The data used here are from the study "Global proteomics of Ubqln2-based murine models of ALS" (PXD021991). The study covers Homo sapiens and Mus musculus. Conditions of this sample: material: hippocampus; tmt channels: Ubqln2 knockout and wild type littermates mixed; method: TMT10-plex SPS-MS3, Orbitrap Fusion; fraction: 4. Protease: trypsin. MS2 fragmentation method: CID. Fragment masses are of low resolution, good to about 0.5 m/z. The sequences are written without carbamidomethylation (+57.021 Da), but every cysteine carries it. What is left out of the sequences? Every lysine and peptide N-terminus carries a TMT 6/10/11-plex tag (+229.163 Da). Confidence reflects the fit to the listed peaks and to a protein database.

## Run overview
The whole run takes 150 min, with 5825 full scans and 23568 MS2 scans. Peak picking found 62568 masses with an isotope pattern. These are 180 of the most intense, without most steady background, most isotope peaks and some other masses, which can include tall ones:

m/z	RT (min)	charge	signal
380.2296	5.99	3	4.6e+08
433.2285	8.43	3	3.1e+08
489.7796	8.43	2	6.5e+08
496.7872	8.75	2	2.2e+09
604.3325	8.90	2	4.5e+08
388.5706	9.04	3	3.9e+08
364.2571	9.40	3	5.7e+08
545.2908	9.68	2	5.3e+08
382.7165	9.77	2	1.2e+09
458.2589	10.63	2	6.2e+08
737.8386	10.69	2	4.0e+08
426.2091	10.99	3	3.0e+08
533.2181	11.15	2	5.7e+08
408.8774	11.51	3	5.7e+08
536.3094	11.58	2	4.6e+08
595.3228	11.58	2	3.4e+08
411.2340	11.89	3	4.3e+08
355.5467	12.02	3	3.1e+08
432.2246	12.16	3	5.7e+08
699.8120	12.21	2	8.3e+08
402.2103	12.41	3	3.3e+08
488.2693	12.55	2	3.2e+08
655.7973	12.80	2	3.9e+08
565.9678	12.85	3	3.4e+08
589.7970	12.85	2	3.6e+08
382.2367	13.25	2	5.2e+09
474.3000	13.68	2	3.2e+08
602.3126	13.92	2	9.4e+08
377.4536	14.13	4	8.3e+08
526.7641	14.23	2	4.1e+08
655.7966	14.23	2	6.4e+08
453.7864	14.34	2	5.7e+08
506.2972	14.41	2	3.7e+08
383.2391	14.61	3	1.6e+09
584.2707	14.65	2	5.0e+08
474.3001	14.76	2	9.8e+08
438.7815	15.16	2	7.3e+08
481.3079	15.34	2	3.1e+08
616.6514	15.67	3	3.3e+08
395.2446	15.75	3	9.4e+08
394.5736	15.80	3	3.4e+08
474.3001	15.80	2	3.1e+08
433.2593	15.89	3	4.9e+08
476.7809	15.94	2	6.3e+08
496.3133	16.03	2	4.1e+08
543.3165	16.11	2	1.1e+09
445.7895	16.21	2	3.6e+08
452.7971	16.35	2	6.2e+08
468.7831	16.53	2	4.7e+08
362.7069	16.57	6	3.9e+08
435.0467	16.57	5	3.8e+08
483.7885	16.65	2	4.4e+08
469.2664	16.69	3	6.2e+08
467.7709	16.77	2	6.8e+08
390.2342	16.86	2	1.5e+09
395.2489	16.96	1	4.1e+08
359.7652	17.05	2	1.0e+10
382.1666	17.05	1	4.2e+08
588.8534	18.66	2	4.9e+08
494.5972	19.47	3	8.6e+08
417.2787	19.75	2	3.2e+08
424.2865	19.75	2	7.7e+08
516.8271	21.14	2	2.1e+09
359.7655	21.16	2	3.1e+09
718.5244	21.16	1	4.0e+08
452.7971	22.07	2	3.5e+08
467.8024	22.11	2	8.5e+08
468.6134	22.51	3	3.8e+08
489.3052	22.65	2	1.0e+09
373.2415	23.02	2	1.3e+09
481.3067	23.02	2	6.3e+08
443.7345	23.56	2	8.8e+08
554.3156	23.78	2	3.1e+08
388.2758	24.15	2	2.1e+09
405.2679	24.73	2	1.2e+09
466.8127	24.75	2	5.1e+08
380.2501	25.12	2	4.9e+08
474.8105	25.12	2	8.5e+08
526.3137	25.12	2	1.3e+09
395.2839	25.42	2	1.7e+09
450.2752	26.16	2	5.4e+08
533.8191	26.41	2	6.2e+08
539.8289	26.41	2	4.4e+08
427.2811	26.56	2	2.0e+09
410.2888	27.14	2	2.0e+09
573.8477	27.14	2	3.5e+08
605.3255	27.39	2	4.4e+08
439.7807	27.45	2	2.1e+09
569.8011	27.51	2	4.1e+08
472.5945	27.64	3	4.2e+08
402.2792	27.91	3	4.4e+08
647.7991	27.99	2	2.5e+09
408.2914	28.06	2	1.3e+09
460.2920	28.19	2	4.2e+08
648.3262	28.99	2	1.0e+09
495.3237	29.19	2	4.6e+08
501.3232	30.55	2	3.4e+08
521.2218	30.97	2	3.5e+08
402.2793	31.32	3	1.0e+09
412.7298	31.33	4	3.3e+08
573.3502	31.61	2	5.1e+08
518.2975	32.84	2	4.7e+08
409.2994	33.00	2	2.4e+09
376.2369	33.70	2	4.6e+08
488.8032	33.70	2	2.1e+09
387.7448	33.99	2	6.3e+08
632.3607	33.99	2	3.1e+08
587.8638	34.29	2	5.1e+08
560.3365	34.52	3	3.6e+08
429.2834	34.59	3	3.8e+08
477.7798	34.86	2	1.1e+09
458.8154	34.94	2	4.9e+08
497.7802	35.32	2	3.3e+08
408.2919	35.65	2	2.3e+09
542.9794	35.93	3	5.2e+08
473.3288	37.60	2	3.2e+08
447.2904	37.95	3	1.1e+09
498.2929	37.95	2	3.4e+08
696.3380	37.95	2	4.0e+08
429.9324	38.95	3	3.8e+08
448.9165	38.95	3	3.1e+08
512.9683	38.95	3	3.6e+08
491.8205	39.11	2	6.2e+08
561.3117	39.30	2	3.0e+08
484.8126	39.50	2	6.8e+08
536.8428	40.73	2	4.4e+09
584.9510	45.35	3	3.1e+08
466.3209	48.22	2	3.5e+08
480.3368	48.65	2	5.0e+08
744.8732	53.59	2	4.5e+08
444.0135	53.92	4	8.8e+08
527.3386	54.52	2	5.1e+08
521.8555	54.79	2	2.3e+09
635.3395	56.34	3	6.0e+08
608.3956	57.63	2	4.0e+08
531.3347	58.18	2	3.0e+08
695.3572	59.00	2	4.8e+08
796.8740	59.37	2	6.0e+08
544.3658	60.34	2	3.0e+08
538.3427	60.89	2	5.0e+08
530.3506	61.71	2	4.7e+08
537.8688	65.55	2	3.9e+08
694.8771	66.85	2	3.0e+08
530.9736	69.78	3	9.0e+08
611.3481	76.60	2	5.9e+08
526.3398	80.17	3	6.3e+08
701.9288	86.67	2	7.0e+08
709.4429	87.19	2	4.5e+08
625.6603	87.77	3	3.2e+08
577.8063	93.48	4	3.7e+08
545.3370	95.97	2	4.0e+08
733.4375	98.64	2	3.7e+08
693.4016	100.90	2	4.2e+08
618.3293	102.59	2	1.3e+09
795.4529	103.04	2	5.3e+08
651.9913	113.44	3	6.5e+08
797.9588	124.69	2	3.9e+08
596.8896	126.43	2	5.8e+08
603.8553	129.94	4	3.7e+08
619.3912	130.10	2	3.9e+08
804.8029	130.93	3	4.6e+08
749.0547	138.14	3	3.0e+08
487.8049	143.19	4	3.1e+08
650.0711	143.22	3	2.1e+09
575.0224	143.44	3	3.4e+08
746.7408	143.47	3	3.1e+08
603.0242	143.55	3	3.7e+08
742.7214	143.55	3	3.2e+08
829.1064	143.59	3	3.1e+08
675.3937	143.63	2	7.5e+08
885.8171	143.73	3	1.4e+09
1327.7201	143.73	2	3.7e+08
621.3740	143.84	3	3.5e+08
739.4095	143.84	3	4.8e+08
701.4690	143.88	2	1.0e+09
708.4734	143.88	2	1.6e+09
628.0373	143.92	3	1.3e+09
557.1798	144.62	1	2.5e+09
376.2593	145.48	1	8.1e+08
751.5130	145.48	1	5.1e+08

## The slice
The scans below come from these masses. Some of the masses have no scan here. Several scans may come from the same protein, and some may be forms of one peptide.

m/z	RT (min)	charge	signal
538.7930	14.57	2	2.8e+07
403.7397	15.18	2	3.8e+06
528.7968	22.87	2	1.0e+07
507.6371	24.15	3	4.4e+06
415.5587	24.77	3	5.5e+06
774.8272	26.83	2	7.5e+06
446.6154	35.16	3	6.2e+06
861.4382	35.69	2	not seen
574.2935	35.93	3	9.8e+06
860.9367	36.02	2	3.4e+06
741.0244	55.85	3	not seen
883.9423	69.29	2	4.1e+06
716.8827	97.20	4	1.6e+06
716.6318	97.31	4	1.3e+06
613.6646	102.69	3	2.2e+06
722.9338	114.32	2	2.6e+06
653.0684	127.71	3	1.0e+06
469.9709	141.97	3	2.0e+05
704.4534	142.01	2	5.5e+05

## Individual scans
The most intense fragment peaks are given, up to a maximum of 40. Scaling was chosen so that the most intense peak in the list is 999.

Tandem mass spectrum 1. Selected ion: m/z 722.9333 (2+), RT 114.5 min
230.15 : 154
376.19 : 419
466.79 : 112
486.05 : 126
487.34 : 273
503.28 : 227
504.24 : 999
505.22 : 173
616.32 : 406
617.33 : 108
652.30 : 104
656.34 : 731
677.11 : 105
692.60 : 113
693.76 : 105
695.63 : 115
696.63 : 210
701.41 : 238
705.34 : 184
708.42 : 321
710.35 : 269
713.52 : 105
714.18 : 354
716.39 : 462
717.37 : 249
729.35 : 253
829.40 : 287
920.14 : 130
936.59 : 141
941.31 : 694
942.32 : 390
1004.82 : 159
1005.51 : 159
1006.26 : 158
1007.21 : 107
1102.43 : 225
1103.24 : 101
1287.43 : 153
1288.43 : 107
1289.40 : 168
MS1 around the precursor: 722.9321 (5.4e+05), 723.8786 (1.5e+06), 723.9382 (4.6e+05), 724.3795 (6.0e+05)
Top candidate: ICLLPDQK
P(correct): 0.99
From: Synaptotagmin-17 (Syt17, Q920M7)
What each peak is:
ion	m/z
y1	376.19
y2	504.24
y4	716.39
y5	829.40
y7	1102.43
b2	503.28
b3	616.32
b4	729.35
b6	941.31
y2-NH3	487.34
a4	701.41
prec-H2O++	714.18
y2 iso1	505.22
b3 iso1	617.33
y4 iso1	717.37
y7 iso1	1103.24

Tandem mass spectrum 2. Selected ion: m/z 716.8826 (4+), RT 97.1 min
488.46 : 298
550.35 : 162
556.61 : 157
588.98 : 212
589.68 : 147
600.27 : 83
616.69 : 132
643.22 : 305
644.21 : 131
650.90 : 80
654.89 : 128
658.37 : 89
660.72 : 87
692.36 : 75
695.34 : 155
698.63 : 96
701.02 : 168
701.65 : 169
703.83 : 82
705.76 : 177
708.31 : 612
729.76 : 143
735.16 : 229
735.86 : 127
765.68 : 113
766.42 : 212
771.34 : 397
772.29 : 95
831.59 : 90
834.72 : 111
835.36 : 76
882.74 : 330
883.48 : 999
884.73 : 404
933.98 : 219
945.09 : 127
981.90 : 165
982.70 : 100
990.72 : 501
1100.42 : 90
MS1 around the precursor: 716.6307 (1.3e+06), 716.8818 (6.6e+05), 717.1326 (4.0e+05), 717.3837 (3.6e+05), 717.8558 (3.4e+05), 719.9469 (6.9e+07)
Top candidate: LQGDQINTPHDVLVEYQQRPQR as its M+1 isotope
P(correct): 0.98
From: Uridine phosphorylase 1 (Upp1, P52624)
What each peak is:
ion	m/z
y7++	488.46
y11++	708.31
y13++	834.72
y14++	882.74
y15++	933.98
y16++	990.72
y17+++	698.63
b4	643.22
b5	771.34
b15++	945.09
y21-H2O+++	835.36
b12-H2O++ or y12++	765.68
b4 iso1	644.21
b5 iso1	772.29

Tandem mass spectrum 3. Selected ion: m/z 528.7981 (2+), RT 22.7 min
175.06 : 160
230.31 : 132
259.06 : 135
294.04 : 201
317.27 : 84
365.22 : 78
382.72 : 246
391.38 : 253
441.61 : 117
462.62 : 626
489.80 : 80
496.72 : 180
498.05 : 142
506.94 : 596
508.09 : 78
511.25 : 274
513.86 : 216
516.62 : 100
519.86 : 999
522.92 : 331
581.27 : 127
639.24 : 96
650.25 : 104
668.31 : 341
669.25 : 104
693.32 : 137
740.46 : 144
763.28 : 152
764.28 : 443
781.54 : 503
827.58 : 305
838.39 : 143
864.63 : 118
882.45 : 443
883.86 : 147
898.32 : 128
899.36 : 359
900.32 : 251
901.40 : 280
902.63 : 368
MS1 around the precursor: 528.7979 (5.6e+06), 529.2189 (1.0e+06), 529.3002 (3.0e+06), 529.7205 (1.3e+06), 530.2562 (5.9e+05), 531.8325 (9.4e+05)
Top candidate: STYSLTR
P(correct): 0.99
From: Synaptotagmin-17 (Syt17, Q920M7)
What each peak is:
ion	m/z
y1	175.06
y5	639.24
y6	740.46
b1	317.27
b3	581.27
b4	668.31
b5	781.54
b6	882.45
y2-NH3	259.06
b4-H2O	650.25
prec-H2O++	519.86
b4 iso1	669.25

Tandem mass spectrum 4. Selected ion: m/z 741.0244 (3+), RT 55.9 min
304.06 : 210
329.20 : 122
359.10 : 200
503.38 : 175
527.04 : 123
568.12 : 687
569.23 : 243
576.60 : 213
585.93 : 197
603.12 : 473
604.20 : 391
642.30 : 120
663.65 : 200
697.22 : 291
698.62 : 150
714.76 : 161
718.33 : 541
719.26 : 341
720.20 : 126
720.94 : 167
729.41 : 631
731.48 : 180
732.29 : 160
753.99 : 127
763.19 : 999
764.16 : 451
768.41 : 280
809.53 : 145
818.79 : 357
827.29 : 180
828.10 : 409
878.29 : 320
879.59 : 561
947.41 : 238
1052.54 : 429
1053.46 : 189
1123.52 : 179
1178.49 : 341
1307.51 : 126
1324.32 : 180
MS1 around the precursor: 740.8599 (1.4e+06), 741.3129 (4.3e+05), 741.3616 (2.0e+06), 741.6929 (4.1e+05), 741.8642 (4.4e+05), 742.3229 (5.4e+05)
Top candidate: SGETN(deam)GYLDGTQAEPAAGPR
P(correct): 0.75
Lower-ranked matches: anything else (prob. 0.25)
From: Neutral amino acid transporter A (Slc1a4, O35874), if the peptide is right
What each peak is:
ion	m/z
y3	329.20
y6	568.12
y7	697.22
y8	768.41
y13++	642.30
y16++	809.53
b3	503.38
b8	1052.54
b11++	663.65
b13++	763.19
b14++	827.29
b17++	947.41
b11-H2O	1307.51
b12-H2O++	718.33
b13-H2O++	753.99
y14-NH3++ or y14-H2O++	714.76
y6 iso1	569.23
b8 iso1	1053.46

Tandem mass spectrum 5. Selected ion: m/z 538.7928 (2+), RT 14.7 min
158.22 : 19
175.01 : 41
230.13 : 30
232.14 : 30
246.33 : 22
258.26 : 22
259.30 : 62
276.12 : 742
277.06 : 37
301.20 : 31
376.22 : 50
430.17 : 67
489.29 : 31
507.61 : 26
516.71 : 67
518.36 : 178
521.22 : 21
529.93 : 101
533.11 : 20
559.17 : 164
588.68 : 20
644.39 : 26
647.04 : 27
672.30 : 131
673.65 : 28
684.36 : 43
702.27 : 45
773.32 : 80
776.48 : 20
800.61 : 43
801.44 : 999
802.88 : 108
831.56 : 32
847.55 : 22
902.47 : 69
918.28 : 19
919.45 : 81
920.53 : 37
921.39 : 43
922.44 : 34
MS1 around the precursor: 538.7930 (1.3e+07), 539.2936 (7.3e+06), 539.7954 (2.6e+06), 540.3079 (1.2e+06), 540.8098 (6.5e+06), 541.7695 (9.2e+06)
Top candidate: AEEIETR
P(correct): 0.99
From: Liprin-alpha 4 (Ppfia4, B8QI36)
What each peak is:
ion	m/z
y1	175.01
y2	276.12
y4	518.36
b1	301.20
b2	430.17
b3	559.17
b4	672.30
b5	801.44
b6	902.47
a4	644.39
a5	773.32
prec-H2O++	529.93

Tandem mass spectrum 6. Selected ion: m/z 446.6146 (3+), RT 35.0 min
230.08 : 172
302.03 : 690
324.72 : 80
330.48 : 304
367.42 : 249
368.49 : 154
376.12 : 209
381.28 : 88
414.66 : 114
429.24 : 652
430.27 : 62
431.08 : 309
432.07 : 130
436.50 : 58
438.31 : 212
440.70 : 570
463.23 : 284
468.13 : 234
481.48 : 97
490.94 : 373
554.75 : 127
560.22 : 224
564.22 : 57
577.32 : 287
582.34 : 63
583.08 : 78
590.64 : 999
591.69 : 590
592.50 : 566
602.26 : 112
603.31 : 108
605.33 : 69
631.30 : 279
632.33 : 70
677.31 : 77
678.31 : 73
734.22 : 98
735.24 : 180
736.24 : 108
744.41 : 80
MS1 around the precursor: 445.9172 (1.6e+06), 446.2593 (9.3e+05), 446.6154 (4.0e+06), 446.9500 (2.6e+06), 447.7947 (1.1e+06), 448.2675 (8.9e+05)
Top candidate: RVYLNSK
P(correct): 0.95
From: Cytoplasmic phosphatidylinositol transfer protein 1 (Pitpnc1, Q8K4R4)
What each peak is:
ion	m/z
y1	376.12
y2	463.23
y3	577.32
b3++	324.72
b4++	381.28
b5++	438.31
y3-NH3	560.22
b3-NH3	631.30
b5-H2O++	429.24
prec-H2O+++	440.70
b3-NH3 iso1	632.33

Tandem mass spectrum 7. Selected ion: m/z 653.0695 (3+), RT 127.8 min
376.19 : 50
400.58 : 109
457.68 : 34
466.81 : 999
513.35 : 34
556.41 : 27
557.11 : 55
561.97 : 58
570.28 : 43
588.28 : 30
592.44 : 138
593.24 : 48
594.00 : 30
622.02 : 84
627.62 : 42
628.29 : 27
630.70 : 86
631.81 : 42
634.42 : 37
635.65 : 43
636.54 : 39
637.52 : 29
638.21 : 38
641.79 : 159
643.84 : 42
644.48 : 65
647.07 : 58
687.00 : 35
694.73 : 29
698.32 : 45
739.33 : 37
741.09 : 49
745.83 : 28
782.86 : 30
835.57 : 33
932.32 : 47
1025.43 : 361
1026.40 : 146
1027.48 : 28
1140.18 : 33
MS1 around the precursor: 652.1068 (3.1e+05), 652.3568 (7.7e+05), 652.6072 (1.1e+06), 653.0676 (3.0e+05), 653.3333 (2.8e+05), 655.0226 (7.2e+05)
Top candidate: VSTLGPLQPPPAPPK
P(correct): 0.98
From: Liprin-alpha 4 (Ppfia4, B8QI36)
What each peak is:
ion	m/z
y1	376.19
y3	570.28
y6	835.57
y7++	466.81
b8	1025.43
b8++	513.35
b9++	561.97
b8 iso1	1026.40

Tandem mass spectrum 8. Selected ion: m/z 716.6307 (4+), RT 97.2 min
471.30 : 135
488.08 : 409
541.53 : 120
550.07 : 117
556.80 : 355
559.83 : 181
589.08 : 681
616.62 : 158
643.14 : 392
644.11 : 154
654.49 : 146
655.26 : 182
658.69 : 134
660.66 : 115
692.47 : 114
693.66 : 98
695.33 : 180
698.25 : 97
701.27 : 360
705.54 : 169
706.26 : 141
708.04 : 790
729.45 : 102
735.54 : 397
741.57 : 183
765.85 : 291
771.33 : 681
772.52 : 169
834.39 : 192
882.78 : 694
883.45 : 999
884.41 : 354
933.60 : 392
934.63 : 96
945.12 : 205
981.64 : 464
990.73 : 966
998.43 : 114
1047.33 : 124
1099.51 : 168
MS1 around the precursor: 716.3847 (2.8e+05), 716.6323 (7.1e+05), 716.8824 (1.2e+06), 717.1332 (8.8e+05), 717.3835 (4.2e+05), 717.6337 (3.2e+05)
Top candidate: LQGDQINTPHDVLVEYQQRPQR
P(correct): 0.99
From: Uridine phosphorylase 1 (Upp1, P52624)
What each peak is:
ion	m/z
y13++	834.39
y13+++	556.80
y14++	883.45
y14+++	589.08
y15++	933.60
y16++	990.73
y16+++	660.66
y17++	1047.33
b2	471.30
b4	643.14
b5	771.33
b7	998.43
b8	1099.51
b15++	945.12
b4 iso1	644.11
b5 iso1	772.52

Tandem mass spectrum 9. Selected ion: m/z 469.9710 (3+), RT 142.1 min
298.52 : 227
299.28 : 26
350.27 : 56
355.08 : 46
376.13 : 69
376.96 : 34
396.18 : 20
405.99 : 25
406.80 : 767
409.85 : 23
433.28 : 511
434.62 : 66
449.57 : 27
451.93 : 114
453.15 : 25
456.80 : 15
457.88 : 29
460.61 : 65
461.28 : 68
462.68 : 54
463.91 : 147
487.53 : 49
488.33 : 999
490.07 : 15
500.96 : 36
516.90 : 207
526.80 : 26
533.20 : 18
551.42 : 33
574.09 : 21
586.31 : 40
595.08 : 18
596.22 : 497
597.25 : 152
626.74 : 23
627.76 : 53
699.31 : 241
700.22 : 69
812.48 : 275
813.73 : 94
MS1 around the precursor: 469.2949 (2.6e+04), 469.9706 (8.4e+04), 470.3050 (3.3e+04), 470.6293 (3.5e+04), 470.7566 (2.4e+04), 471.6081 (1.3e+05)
Top candidate: TIAALIYGK
P(correct): 0.98
From: DnaJ homolog subfamily C member 10 (Dnajc10, Q9DC23)
What each peak is:
ion	m/z
y1	376.13
y2	433.28
y3	596.22
y3++	298.52
y4++	355.08
b4	586.31
b5	699.31
b5++	350.27
b6	812.48
b6++	406.80
b7++	488.33
b8++	516.90
prec-H2O+++	463.91
y3 iso1	597.25
b5 iso1	700.22

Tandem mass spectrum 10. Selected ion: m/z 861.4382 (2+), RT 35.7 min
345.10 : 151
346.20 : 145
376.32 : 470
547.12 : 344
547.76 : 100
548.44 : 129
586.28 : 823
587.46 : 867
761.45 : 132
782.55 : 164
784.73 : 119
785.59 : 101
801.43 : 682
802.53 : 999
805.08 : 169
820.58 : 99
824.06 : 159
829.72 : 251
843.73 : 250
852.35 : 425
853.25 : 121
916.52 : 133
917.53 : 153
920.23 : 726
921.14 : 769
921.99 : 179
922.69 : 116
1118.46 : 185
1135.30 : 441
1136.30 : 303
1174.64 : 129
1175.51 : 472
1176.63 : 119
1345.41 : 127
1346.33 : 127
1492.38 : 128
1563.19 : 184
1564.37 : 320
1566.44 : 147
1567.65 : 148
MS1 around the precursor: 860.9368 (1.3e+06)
Top candidate: DSDEEDSQPLK as its M+1 isotope
P(correct): 0.99
From: Dedicator of cytokinesis protein 9 (Dock9, Q8BIK4)
What each peak is:
ion	m/z
y1	376.32
y3	586.28
y5	801.43
y6	916.52
y8	1174.64
y8++	587.46
b1	345.10
b3	547.12
b5	805.08
b6	920.23
b8	1135.30
b10	1345.41
prec-H2O++	852.35
b8 iso1	1136.30
b10 iso1	1346.33

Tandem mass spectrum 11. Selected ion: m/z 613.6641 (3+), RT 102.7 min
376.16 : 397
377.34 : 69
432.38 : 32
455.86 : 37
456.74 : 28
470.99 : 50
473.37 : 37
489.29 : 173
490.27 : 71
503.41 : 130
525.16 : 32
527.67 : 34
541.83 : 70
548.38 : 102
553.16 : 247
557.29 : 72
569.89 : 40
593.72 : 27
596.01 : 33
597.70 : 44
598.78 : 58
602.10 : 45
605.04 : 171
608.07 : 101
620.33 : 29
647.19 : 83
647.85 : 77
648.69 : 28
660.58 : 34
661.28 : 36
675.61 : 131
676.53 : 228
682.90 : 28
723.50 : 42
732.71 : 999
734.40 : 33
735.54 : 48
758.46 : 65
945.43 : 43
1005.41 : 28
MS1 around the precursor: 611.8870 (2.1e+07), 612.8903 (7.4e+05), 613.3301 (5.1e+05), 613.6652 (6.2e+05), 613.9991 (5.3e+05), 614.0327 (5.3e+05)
Top candidate: QLCSSAEVDMIK
P(correct): 0.99
From: Dedicator of cytokinesis protein 9 (Dock9, Q8BIK4)
What each peak is:
ion	m/z
y1	376.16
y2	489.29
y3	620.33
y4	735.54
y9++	605.04
b7	1005.41
b7++	503.41
b8++	553.16
b11++	732.71
b10++ or y10-H2O++	675.61
y1 iso1	377.34
y2 iso1	490.27

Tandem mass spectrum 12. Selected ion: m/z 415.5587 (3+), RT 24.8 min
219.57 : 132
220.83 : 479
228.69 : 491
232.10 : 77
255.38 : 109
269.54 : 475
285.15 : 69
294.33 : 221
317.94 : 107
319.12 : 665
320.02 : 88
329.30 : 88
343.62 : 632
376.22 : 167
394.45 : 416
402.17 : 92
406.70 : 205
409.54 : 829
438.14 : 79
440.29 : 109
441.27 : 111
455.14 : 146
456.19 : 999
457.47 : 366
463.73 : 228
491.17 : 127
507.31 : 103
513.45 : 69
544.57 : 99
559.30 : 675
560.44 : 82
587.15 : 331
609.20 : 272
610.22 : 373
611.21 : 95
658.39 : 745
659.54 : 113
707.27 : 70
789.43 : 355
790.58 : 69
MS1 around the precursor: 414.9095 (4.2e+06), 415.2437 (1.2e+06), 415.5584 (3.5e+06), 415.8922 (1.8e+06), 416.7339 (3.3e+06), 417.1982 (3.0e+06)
Top candidate: VTEVMHSGR
P(correct): 0.99
From: Dedicator of cytokinesis protein 9 (Dock9, Q8BIK4)
What each peak is:
ion	m/z
y2	232.10
y3	319.12
y4	456.19
y4++	228.69
y5	587.15
y5++	294.33
y6++	343.62
b1	329.30
b3	559.30
b4	658.39
b5	789.43
b6++	463.73
b7++	507.31
y4-H2O	438.14
y4-H2O++	219.57
y5-H2O++	285.15
a2	402.17
prec-H2O+++	409.54
b3 iso1	560.44
b4 iso1	659.54
b5 iso1	790.58

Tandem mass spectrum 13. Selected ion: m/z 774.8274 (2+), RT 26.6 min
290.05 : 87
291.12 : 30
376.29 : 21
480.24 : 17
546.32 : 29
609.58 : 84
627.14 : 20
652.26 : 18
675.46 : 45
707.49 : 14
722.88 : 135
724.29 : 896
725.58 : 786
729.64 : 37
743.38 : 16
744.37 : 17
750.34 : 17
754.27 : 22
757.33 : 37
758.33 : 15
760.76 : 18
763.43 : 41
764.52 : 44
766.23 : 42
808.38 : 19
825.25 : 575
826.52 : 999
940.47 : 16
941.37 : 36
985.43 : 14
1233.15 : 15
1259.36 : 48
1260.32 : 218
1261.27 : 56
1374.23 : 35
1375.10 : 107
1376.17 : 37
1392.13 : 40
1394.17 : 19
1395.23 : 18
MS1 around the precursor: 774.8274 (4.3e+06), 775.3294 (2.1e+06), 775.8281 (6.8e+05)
Top candidate: SYEDPYCDDR
P(correct): 0.99
From: Plakophilin-4 (Pkp4, Q68FH0)
What each peak is:
ion	m/z
y2	290.05
y6	825.25
b2	480.24
b3	609.58
b4	724.29
b8	1259.36
b9	1374.23

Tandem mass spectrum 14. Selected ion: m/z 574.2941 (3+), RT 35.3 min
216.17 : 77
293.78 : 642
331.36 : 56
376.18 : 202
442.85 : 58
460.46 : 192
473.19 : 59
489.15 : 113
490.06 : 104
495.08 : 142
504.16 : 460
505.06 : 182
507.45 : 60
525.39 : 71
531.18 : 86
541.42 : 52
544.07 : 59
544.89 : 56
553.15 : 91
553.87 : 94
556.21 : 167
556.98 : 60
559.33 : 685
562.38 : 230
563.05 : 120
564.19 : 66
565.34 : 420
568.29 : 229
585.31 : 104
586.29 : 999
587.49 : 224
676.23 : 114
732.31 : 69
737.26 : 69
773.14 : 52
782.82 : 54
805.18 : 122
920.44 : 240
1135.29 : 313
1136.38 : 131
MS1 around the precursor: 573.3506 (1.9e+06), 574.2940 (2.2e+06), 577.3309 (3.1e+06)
Top candidate: DSDEEDSQPLK
P(correct): 0.99
From: Dedicator of cytokinesis protein 9 (Dock9, Q8BIK4)
What each peak is:
ion	m/z
y1	376.18
y2	489.15
y3	586.29
y3++	293.78
b4	676.23
b5	805.18
b6	920.44
b6++	460.46
b7++	504.16
b8	1135.29
b7-H2O++	495.08
b8-H2O++	559.33
b8 iso1	1136.38

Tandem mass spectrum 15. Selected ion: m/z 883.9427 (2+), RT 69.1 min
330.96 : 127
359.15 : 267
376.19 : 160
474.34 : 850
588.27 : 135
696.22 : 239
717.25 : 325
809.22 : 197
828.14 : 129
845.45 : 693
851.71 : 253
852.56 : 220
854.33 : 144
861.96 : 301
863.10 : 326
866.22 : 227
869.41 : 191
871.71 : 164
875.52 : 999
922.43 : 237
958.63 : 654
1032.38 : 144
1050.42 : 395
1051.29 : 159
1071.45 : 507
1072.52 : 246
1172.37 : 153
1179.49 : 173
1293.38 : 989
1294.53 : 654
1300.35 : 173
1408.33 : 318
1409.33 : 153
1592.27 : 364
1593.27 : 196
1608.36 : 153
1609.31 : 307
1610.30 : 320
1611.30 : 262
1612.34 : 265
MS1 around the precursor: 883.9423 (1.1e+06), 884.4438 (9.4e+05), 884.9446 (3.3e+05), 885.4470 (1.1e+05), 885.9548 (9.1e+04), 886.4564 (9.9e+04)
Top candidate: EDNEQLLTQYER
P(correct): 0.99
From: C-Jun-amino-terminal kinase-interacting protein 3 (Mapk8ip3, Q9ESN9)
What each peak is:
ion	m/z
y5	696.22
y6	809.22
y7	922.43
y8	1050.42
y9	1179.49
y10	1293.38
y11	1408.33
b1	359.15
b2	474.34
b3	588.27
b4	717.25
b5	845.45
b7	1071.45
b8	1172.37
b9	1300.35
y8-H2O	1032.38
b5-NH3	828.14
a1	330.96
y8 iso1	1051.29
b7 iso1	1072.52
y10 iso1	1294.53
y11 iso1	1409.33

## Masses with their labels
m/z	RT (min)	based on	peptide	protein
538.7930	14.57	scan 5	AEEIETR	Ppfia4
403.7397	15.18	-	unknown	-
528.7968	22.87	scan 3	STYSLTR	Syt17
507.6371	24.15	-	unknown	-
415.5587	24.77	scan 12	VTEVMHSGR	Dock9
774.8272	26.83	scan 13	SYEDPYCDDR	Pkp4
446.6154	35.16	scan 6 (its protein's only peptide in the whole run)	RVYLNSK	Pitpnc1 (rests on one peptide)
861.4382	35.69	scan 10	DSDEEDSQPLK as its M+1 isotope	Dock9
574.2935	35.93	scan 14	DSDEEDSQPLK	Dock9
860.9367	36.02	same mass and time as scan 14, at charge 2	DSDEEDSQPLK	Dock9
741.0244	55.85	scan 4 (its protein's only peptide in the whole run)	SGETN(deam)GYLDGTQAEPAAGPR (uncertain)	Slc1a4, if the peptide is right (rests on one peptide)
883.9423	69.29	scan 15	EDNEQLLTQYER	Mapk8ip3
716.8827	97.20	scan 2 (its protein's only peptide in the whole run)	LQGDQINTPHDVLVEYQQRPQR as its M+1 isotope	Upp1 (rests on one peptide)
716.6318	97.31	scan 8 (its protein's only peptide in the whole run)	LQGDQINTPHDVLVEYQQRPQR	Upp1 (rests on one peptide)
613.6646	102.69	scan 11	QLCSSAEVDMIK	Dock9
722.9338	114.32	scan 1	ICLLPDQK	Syt17
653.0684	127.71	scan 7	VSTLGPLQPPPAPPK	Ppfia4
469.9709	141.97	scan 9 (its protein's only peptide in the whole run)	TIAALIYGK	Dnajc10 (rests on one peptide)
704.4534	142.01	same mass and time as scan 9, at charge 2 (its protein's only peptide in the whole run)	TIAALIYGK	Dnajc10 (rests on one peptide)

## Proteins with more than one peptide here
- Scans 1 and 3: 2 peptides of Synaptotagmin-17 (Syt17, Q920M7). These scans cover residues 97-103 and 229-236 of its 470 residues.
- Scans 5 and 7: 2 peptides of Liprin-alpha 4 (Ppfia4, B8QI36). These scans cover residues 602-608 and 1149-1163 of its 1187 residues.
- Scans 10, 11, 12 and 14: 3 peptides of Dedicator of cytokinesis protein 9 (Dock9, Q8BIK4). These scans cover residues 681-691, 1754-1762 and 1950-1961 of its 2055 residues.